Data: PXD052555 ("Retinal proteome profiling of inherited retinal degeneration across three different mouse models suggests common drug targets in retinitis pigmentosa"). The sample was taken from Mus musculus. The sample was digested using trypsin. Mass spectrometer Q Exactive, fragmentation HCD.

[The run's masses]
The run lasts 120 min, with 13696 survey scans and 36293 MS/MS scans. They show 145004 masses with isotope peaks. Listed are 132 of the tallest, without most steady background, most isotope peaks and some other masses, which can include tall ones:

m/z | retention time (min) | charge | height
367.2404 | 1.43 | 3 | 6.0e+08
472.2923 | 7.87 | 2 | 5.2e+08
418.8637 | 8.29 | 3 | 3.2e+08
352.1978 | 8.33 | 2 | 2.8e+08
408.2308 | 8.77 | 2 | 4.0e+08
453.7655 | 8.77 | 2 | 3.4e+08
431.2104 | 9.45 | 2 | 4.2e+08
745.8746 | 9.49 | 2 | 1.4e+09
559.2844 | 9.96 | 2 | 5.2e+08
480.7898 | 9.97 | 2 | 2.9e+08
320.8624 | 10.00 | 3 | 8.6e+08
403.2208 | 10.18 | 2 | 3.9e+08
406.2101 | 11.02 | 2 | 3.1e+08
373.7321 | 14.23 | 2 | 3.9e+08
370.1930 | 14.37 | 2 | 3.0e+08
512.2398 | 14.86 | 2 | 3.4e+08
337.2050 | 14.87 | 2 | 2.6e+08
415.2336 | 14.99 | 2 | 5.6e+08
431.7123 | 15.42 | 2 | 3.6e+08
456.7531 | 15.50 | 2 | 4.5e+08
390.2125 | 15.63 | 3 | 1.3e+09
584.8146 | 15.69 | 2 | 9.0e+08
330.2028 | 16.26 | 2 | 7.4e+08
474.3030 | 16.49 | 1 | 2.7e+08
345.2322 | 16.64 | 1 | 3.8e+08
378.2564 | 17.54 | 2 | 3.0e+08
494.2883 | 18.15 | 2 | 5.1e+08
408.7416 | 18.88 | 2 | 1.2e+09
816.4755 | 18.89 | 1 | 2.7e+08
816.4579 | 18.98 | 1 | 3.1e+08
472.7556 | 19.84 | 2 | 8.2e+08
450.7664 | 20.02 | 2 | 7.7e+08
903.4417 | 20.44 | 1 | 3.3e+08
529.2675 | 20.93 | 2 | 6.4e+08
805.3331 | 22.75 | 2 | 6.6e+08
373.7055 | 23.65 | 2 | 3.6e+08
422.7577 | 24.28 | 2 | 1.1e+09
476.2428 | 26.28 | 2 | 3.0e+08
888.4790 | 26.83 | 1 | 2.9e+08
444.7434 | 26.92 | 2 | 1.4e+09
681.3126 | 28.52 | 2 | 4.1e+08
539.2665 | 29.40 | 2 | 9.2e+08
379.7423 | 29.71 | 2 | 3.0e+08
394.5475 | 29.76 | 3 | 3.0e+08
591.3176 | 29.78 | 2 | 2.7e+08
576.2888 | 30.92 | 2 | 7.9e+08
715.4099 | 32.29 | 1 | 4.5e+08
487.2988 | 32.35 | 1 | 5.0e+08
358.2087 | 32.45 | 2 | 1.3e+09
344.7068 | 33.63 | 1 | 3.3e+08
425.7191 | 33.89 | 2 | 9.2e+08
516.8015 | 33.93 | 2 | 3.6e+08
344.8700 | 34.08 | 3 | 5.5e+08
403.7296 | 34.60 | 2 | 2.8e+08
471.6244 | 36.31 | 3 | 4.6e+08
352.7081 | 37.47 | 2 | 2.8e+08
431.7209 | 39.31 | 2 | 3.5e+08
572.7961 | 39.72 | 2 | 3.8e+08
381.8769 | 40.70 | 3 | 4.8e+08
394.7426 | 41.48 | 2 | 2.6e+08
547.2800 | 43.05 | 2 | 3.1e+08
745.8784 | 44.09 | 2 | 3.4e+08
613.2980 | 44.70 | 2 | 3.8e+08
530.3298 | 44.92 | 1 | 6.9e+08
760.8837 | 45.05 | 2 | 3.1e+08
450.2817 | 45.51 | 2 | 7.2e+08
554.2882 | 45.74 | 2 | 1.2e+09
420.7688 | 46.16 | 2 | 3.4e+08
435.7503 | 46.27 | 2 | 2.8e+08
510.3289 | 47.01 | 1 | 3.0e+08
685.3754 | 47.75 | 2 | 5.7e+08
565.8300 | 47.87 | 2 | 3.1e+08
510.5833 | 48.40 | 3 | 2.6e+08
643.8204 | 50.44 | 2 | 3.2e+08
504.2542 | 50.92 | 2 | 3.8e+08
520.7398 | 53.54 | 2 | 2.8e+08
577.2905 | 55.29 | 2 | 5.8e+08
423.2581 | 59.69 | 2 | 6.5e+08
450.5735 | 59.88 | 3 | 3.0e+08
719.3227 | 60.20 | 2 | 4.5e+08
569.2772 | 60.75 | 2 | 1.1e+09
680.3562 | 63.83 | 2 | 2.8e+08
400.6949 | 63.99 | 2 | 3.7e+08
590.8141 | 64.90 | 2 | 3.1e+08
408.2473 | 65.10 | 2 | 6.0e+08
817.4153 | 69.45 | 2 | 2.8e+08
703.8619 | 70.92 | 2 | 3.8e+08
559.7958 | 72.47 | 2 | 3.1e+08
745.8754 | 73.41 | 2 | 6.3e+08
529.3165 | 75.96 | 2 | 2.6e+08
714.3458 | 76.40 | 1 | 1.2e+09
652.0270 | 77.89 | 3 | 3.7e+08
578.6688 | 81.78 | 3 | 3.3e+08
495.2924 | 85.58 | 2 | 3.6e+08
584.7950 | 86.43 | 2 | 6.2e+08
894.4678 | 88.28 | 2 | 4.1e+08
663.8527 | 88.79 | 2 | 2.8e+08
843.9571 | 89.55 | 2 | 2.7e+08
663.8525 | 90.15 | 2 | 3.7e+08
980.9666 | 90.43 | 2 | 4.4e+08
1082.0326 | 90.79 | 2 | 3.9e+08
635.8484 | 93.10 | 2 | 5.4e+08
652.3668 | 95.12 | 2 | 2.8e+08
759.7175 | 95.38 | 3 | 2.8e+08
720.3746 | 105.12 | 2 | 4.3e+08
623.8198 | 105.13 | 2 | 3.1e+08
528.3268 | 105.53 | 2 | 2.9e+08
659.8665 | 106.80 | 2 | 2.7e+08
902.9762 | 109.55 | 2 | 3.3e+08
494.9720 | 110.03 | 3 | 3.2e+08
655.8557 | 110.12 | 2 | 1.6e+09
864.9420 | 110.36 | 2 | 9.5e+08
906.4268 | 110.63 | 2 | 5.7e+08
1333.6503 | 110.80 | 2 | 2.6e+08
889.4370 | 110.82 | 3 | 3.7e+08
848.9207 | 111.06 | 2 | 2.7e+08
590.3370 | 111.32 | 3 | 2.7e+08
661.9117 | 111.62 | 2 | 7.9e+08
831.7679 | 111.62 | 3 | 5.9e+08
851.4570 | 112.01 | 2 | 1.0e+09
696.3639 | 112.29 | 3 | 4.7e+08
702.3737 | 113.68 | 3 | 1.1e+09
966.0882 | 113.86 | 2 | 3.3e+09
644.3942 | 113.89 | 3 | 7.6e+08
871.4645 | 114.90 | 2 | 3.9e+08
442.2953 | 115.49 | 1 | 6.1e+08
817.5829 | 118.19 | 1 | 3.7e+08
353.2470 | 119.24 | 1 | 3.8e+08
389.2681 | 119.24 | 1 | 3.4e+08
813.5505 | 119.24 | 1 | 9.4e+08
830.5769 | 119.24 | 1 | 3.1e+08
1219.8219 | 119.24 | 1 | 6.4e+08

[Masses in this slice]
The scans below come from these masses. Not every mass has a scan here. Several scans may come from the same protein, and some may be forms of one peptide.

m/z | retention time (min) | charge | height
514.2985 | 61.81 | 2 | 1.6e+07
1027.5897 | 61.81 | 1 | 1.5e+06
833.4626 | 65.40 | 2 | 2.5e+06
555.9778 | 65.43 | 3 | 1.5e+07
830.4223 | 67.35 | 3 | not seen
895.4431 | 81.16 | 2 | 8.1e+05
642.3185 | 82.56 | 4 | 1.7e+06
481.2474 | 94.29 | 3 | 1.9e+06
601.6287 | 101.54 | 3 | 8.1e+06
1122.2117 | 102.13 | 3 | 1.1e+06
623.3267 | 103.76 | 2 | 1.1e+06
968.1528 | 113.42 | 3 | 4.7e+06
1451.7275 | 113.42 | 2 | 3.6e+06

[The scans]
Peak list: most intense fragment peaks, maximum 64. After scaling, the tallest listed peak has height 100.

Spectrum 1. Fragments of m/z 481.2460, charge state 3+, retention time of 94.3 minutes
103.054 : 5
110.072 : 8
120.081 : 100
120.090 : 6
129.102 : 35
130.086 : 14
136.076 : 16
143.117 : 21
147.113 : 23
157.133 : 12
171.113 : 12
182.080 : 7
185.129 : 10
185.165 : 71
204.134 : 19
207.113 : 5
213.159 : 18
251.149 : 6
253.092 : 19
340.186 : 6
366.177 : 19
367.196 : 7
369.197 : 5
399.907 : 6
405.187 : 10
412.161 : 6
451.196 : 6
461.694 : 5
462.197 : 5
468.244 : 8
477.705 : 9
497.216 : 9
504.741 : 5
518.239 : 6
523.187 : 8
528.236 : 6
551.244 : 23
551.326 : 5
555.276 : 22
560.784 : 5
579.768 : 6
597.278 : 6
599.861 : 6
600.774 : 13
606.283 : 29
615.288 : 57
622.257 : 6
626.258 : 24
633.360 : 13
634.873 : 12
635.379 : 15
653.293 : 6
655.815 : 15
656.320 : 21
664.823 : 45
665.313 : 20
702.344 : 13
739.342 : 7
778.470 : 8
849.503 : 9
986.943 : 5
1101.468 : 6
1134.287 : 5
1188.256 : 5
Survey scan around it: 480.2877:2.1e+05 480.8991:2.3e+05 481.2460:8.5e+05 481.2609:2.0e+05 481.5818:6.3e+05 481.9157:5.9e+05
Possible identities:
1. IVAATLSDPELFK + a calcium ion in place of two protons (+37.947 Da) (site open), probability 90%
Source protein: Aspartate aminotransferase, cytoplasmic (Got1, P05201)
What each peak is: 120.08: Imm-F | 129.10: y1-H2O | 130.09: y1-NH3 | 143.12: internal-VA-CO | 147.11: y1 | 171.11: internal-VA | 185.17: a2 | 204.13: y3++ | 213.16: b2 | 340.19: internal-PEL | 579.77: y10++ | 606.28: y11-H2O++ | 615.29: y11++ | 633.36: y5 | 655.82: y12-H2O++ | 656.32: y12-NH3++ | 664.82: y12++

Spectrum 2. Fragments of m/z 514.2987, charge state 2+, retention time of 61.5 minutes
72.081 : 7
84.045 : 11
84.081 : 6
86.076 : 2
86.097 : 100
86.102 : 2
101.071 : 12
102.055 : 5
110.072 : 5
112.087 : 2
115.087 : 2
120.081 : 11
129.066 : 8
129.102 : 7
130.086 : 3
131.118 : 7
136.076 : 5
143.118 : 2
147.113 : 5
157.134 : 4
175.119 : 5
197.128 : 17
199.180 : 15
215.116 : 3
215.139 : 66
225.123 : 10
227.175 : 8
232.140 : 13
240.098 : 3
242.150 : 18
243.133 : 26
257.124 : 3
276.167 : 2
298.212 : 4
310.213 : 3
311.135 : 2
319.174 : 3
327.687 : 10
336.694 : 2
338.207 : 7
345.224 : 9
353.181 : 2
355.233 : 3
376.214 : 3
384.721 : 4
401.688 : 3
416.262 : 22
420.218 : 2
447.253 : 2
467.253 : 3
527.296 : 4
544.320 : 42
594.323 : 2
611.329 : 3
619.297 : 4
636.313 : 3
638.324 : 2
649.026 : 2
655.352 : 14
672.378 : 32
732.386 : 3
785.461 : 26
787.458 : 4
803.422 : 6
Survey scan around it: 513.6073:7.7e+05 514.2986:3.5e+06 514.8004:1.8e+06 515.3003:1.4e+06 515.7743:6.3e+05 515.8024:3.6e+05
Possible identities:
1. EILQQALRG, probability 99%
Source protein: Retinol-binding protein 3 (Rbp3, P49194)
What each peak is: 84.05: Imm-E-H2O | 86.10: Imm-L/I | 101.07: Imm-Q | 102.06: a1 | 112.09: Imm-R-NH3 | 199.18: internal-IL-CO | 215.12: y2-NH3 | 215.14: a2 | 225.12: b2-H2O | 227.18: internal-IL | 232.14: y2 | 242.15: internal-LQ | 243.13: b2 | 257.12: internal-QQ | 336.69: y6++ | 338.21: b3-H2O | 345.22: y3 | 355.23: internal-ILQ | 384.72: y7-NH3++ | 416.26: y4 | 467.25: b4-NH3 | 527.30: y5-NH3 | 544.32: y5 | 594.32: b5-H2O | 655.35: y6-NH3 | 672.38: y6 | 785.46: y7

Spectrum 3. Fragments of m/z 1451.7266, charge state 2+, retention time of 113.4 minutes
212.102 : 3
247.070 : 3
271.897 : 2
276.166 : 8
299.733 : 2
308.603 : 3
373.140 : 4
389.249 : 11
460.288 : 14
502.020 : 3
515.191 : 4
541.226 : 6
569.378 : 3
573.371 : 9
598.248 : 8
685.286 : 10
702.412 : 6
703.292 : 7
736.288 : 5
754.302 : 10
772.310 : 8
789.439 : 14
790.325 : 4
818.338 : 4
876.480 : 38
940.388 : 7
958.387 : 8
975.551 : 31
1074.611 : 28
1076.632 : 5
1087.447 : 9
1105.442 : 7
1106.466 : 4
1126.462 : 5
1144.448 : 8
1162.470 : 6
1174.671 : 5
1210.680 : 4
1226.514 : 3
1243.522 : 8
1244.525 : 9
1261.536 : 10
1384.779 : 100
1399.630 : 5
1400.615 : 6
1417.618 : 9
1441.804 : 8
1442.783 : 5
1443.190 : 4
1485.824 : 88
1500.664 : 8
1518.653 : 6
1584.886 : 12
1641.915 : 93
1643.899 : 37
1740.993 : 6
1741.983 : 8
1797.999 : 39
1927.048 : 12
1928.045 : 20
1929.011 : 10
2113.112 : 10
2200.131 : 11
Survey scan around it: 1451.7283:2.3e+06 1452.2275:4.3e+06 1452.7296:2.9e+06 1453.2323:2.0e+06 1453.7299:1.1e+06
Possible identities:
1. SVGAEDGSSWEGVGVTPNVVVSSELALTR, probability 99%
Source protein: Retinol-binding protein 3 (Rbp3, P49194)
What each peak is: 212.10: internal-PN | 276.17: y2 | 389.25: y3 | 460.29: y4 | 541.23: b6-H2O | 573.37: y5 | 598.25: b7-H2O | 685.29: b8-H2O | 702.41: y6 | 703.29: b8 | 772.31: b9-H2O | 789.44: y7 | 790.33: b9 | 876.48: y8 | 958.39: b10-H2O | 975.55: y9 | 1074.61: y10 | 1087.45: b11-H2O | 1105.44: b11 | 1144.45: b12-H2O | 1162.47: b12 | 1243.52: b13-H2O | 1244.53: b13-H2O M+1 | 1261.54: b13 | 1384.78: y13 | 1399.63: b15-H2O | 1417.62: b15 | 1443.19: precursor-NH3++ | 1485.82: y14 | 1500.66: b16-H2O | 1518.65: b16 | 1584.89: y15 | 1641.92: y16 | 1740.99: y17 | 1741.98: y17 M+1 | 1798.00: y18 | 1927.05: y19 | 1928.05: y19 M+1 | 2113.11: y20 | 2200.13: y21

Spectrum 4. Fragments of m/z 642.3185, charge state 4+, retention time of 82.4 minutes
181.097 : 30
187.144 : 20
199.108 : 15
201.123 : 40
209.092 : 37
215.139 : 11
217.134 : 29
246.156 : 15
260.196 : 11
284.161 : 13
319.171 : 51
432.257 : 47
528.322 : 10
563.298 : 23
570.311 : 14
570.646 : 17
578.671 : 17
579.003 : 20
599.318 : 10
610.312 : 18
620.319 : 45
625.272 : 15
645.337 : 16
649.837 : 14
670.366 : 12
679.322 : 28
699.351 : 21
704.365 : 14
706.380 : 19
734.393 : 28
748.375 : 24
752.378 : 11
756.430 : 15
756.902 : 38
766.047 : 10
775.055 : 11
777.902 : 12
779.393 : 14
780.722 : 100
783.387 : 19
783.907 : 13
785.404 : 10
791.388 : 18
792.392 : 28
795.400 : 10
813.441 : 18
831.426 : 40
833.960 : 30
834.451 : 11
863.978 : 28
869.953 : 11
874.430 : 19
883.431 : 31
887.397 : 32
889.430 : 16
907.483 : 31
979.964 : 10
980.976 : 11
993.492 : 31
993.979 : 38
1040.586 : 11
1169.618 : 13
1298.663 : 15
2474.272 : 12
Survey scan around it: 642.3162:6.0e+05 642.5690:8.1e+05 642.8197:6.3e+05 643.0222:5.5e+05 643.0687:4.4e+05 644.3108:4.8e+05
Possible identities:
1. EPPFYRDPGTSRPVPSYGMLGSR, probability 90%
Source protein: Isoform 2 of C-terminal-binding protein 2 (Ctbp2, P56546-2) (or a close relative)
What each peak is: 199.11: a2 | 209.09: b2-H2O | 284.16: internal-VPS | 319.17: y3 | 432.26: y4 | 563.30: y5 | 620.32: y6 | 679.32: internal-PFYRD | 699.35: y19+++ | 748.38: y20+++ | 780.72: y21+++ | 783.39: y7 | 831.43: y16++ | 883.43: b16-H2O++ | 993.98: b18-NH3++

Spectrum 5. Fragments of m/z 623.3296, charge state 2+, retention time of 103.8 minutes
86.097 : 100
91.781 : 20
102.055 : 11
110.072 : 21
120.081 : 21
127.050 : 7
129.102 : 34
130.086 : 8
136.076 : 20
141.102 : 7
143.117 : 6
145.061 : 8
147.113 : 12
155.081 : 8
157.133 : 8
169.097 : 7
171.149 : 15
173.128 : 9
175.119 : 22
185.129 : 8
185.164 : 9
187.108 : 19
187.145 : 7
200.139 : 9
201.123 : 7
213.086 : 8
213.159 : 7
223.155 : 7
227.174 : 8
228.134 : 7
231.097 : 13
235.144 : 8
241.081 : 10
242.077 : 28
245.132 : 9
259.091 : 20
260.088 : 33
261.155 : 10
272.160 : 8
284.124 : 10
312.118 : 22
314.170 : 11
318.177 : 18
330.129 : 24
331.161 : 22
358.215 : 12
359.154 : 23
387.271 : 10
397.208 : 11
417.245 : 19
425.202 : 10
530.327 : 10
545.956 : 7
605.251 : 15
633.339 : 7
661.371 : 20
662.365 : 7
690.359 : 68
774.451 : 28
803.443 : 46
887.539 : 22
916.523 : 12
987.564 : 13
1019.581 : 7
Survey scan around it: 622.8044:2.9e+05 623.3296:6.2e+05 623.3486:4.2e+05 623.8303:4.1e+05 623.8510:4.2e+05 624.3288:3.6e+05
Possible identities:
1. EEALLGMDLVR, probability 99%
Source protein: Secernin-3 (Scrn3, Q3TMH2)
What each peak is: 86.10: Imm-L/I | 102.06: a1 | 175.12: y1 | 231.10: a2 | 241.08: b2-H2O | 259.09: b2 | 312.12: b3-H2O | 314.17: internal-EAL | 330.13: b3 | 387.27: y3 | 425.20: b4-H2O | 633.34: y5 | 690.36: y6 | 803.44: y7 | 916.52: y8 | 987.56: y9
Probably co-isolated: GSDVIIMLVGNK (2+, m/z 623.35): 145.06: b2 | 147.11: y1 | 260.09: b3 | 261.16: y2 | 318.18: y3 | 359.15: b4 | 417.25: y4 | 530.33: y5 | 661.37: y6 | 774.45: y7 | 887.54: y8

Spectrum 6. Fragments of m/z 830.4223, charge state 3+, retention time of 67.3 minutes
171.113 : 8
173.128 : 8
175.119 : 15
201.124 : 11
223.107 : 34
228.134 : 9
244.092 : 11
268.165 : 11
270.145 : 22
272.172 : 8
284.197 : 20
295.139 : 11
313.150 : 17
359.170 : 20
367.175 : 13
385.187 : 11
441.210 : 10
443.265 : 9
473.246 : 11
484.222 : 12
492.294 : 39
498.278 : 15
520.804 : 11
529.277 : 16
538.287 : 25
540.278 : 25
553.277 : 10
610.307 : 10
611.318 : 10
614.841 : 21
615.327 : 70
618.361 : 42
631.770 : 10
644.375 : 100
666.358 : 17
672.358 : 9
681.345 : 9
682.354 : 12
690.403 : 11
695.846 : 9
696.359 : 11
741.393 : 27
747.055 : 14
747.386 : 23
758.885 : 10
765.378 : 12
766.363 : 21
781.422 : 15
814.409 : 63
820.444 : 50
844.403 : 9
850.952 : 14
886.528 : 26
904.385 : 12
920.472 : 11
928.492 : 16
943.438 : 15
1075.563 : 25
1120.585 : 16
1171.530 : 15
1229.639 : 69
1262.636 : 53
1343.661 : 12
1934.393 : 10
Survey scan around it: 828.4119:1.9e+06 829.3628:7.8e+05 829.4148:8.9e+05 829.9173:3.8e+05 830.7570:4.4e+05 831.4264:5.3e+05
Possible identities:
1. SYPSQAGVALTANPGPSAPLHSNPR, probability 90%
Source protein: Isoform 2 of C-terminal-binding protein 2 (Ctbp2, P56546-2)
What each peak is: 175.12: y1 | 223.11: a2 | 228.13: internal-AGV | 272.17: y2 | 284.20: internal-VAL | 295.14: internal-PSQ-H2O | 313.15: internal-PSQ | 441.21: internal-PSQAG | 473.25: y4 | 529.28: y10-H2O++ | 538.29: y10++ | 540.28: internal-PSQAGV | 610.31: y5 | 615.33: y12++ | 747.06: y23+++ | 747.39: y23+++ M+1 | 820.44: y7 | 928.49: y19++ | 1075.56: y10 | 1229.64: y12

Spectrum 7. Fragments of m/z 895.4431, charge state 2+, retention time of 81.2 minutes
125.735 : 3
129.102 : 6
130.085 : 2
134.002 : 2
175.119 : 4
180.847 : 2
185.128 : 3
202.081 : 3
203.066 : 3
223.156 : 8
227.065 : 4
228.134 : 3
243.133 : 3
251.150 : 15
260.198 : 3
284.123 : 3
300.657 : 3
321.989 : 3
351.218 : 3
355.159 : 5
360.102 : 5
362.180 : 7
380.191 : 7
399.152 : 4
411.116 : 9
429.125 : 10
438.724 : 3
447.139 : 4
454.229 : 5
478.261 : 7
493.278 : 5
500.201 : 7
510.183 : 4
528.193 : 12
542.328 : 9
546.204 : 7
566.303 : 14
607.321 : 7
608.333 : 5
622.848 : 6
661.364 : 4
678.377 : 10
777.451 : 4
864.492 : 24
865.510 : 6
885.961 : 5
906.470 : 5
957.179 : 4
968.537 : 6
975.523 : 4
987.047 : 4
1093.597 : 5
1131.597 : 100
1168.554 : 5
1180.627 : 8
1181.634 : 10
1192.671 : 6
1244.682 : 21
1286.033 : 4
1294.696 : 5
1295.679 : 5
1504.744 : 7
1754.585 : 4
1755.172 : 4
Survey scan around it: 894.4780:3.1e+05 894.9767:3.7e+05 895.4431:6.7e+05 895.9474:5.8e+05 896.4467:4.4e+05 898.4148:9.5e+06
Possible identities:
1. EDDSVLPQEVSITTTR, probability 99%
Source protein: E3 ubiquitin-protein ligase ZFP91 (Zfp91, Q62511)
What each peak is: 175.12: y1 | 203.07: internal-DS | 227.07: b2-H2O | 355.16: internal-PQE | 360.10: b3 | 429.13: b4-H2O | 447.14: b4 | 454.23: internal-PQEV | 478.26: y4 | 528.19: b5-H2O | 546.20: b5 | 566.30: y10++ | 622.85: y11++ | 678.38: y6 | 777.45: y7 | 1131.60: y10 | 1244.68: y11
Probably co-isolated: HLEINPDHSIIETLR (2+, m/z 893.98): 251.15: b2 | 380.19: b3 | 493.28: b4 | 607.32: b5 | 1180.63: y10

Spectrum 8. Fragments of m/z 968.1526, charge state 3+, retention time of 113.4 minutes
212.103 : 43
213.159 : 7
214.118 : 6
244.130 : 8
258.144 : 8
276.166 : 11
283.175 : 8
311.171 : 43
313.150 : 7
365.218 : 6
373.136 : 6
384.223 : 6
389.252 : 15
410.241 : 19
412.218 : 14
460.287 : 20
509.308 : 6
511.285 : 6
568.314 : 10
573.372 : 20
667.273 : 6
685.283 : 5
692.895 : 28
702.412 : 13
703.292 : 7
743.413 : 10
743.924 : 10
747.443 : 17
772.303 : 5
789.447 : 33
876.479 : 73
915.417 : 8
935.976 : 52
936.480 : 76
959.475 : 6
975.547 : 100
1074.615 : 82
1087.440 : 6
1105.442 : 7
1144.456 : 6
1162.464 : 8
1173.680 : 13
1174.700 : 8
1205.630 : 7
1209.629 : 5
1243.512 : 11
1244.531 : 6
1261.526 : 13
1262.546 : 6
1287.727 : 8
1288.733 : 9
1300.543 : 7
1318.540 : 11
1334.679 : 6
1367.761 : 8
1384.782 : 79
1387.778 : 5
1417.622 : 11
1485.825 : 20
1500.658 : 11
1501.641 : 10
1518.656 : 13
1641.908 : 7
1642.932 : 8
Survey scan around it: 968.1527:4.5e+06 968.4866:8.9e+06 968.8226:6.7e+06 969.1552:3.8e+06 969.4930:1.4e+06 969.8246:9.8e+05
The same neutral mass as scan 3, in a different charge state and at about the same time. The peaks in common include that scan's y6, y7, y8, y9, y10, y13, y14 and y16.
Possible identities:
1. SVGAEDGSSWEGVGVTPNVVVSSELALTR, probability 99%
Source protein: Retinol-binding protein 3 (Rbp3, P49194)
What each peak is: 212.10: internal-PN | 214.12: internal-NV | 244.13: b3 | 258.14: internal-GVT | 276.17: y2 | 311.17: internal-PNV | 313.15: internal-TPN | 373.14: internal-GAED | 389.25: y3 | 410.24: internal-PNVV | 412.22: internal-VTPN | 460.29: y4 | 509.31: internal-PNVVV | 573.37: y5 | 685.28: b8-H2O | 692.90: y13++ | 702.41: y6 | 703.29: b8 | 743.41: y14++ | 772.30: b9-H2O | 789.45: y7 | 876.48: y8 | 975.55: y9 | 1074.62: y10 | 1087.44: b11-H2O | 1105.44: b11 | 1144.46: b12-H2O | 1162.46: b12 | 1173.68: y11 | 1243.51: b13-H2O | 1261.53: b13 | 1287.73: y12 | 1288.73: y12 M+1 | 1300.54: b14-H2O | 1318.54: b14 | 1367.76: y13-NH3 | 1384.78: y13 | 1417.62: b15 | 1485.83: y14 | 1500.66: b16-H2O | 1518.66: b16 | 1641.91: y16

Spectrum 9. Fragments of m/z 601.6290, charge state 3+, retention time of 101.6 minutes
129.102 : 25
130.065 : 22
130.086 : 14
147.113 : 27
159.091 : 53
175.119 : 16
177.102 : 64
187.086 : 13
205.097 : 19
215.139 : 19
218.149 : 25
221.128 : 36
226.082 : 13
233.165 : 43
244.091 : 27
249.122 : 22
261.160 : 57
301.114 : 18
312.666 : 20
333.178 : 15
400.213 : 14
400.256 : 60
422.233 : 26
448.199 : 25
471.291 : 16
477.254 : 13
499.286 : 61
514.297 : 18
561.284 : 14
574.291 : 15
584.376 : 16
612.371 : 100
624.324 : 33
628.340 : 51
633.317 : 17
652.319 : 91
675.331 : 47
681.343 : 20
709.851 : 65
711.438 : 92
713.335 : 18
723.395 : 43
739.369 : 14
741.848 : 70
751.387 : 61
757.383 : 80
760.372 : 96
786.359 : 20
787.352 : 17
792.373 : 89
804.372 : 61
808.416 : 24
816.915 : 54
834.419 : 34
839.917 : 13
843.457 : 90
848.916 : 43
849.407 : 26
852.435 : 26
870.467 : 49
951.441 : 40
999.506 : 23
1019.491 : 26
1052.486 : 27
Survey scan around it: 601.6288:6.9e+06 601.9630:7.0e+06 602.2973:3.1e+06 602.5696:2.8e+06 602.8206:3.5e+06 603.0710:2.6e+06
Possible identities:
1. SRGFGFVTFENIDDAK, probability 99%
Source protein: Cold-inducible RNA-binding protein (Cirbp, P60824)
What each peak is: 129.10: y1-H2O | 130.09: y1-NH3 | 147.11: y1 | 218.15: y2 | 333.18: y3 | 448.20: y4 | 561.28: y5 | 624.32: a6 | 652.32: b6 | 675.33: y6 | 723.40: a7 | 751.39: b7 | 786.36: y7-H2O | 787.35: y7-NH3 | 804.37: y7 | 834.42: b8-H2O | 852.44: b8 | 951.44: y8 | 999.51: b9 | 1052.49: y9

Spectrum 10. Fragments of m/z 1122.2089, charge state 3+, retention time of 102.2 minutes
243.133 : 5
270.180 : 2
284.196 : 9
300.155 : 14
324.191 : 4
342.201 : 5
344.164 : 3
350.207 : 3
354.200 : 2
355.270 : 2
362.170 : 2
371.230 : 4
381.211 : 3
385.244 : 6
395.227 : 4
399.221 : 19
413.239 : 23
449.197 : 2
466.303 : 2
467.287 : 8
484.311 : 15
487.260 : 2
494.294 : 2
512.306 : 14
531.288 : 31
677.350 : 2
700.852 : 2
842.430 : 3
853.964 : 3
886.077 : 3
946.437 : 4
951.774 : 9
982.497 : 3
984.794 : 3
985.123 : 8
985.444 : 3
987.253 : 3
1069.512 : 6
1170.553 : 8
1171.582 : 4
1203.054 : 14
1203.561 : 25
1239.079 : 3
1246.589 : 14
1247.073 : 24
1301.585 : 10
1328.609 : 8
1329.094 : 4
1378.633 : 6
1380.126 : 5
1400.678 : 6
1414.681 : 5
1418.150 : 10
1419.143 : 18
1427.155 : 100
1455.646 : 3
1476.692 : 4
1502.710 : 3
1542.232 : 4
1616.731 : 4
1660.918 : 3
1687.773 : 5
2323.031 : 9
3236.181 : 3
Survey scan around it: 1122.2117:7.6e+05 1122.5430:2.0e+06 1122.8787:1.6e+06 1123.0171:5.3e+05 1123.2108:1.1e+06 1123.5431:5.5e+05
Possible identities:
1. LGIEVPTYSPNSSQVYNDIC(+57.02)ERPVDSTPAR, probability 90%
Source protein: Isoform 2 of C-terminal-binding protein 2 (Ctbp2, P56546-2)
What each peak is: 243.13: internal-IE | 284.20: b3 | 300.16: internal-GIE | 324.19: internal-IEV-H2O | 342.20: internal-IEV | 362.17: internal-PTY | 385.24: a4 | 395.23: b4-H2O | 399.22: internal-GIEV | 413.24: b4 | 484.31: a5 | 494.29: b5-H2O | 512.31: b5 | 531.29: y5 | 700.85: y12++ | 842.43: y8 | 946.44: y16++ | 1171.58: b11 | 1203.05: y21++ | 1203.56: y21++ M+1 | 1246.59: y22++ | 1378.63: y24++ | 1400.68: y12 | 1418.15: y25-H2O++ | 1427.16: y25++ | 1476.69: y26++ | 1502.71: b27-H2O++
Probably co-isolated: DLNSQADSLMTSSAFDTSQVK (2+, m/z 1123.02): 1069.51: y10 | 1170.55: y11 | 1414.68: y13 | 1687.77: y16

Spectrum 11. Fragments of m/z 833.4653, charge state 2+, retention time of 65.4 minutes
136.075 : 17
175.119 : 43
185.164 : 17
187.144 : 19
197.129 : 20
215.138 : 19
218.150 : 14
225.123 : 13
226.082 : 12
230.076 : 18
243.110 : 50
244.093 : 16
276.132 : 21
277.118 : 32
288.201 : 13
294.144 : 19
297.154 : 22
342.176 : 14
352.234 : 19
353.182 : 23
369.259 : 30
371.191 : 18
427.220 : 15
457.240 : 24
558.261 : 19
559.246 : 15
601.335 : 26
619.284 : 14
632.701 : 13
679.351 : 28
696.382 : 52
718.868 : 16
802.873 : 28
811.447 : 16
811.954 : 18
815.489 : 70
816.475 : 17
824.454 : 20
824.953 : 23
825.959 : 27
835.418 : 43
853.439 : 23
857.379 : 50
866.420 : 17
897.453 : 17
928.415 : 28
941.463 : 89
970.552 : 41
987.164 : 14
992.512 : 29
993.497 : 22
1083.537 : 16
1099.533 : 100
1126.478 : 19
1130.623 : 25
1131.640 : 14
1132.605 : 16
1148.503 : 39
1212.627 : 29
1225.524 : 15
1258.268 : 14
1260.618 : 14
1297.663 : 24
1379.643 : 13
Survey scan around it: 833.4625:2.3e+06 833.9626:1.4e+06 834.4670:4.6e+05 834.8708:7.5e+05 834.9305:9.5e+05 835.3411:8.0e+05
Possible identities:
1. IVRITWSNPPAQGAR, probability 90%
Source protein: Aspartate aminotransferase, cytoplasmic (Got1, P05201)
What each peak is: 175.12: y1 | 185.16: a2 | 297.15: internal-PAQ | 352.23: b3-NH3 | 369.26: b3 | 679.35: y7-NH3 | 696.38: y7 | 718.87: y13-NH3++ | 824.45: precursor-H2O++ | 824.95: precursor-NH3++ | 897.45: y9 | 970.55: b8 | 1083.54: y10 | 1297.66: y12

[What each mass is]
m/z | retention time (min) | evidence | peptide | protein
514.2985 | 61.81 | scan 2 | EILQQALRG | Rbp3
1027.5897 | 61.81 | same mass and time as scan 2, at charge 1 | EILQQALRG | Rbp3
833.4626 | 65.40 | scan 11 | IVRITWSNPPAQGAR | Got1
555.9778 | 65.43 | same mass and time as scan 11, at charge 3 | IVRITWSNPPAQGAR | Got1
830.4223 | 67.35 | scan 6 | SYPSQAGVALTANPGPSAPLHSNPR | Ctbp2
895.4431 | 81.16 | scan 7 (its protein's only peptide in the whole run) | EDDSVLPQEVSITTTR | Zfp91 (rests on one peptide)
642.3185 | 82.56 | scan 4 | EPPFYRDPGTSRPVPSYGMLGSR | Ctbp2 (or a close relative)
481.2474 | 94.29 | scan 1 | IVAATLSDPELFK and a calcium ion in place of two protons (+37.947 Da), position not fixed by the fragments | Got1
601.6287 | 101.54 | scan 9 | SRGFGFVTFENIDDAK | Cirbp
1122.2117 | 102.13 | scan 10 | LGIEVPTYSPNSSQVYNDIC(+57.02)ERPVDSTPAR | Ctbp2
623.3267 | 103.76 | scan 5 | EEALLGMDLVR | Scrn3
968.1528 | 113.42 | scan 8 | SVGAEDGSSWEGVGVTPNVVVSSELALTR | Rbp3
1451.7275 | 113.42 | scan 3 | SVGAEDGSSWEGVGVTPNVVVSSELALTR | Rbp3

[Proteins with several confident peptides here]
- Scans 1 and 11: 2 peptides of Aspartate aminotransferase, cytoplasmic (Got1, P05201). These scans cover residues 291-318 of its 413 residues.
- Scans 2, 3 and 8: 2 peptides of Retinol-binding protein 3 (Rbp3, P49194). These scans cover residues 1195-1223 and 1226-1234 of its 1234 residues.
- Scans 4, 6 and 10: 3 peptides of Isoform 2 of C-terminal-binding protein 2 (Ctbp2, P56546-2). These scans cover residues 115-137, 190-219 and 455-479 of its 988 residues. 1 of the peptides could also come from a close relative.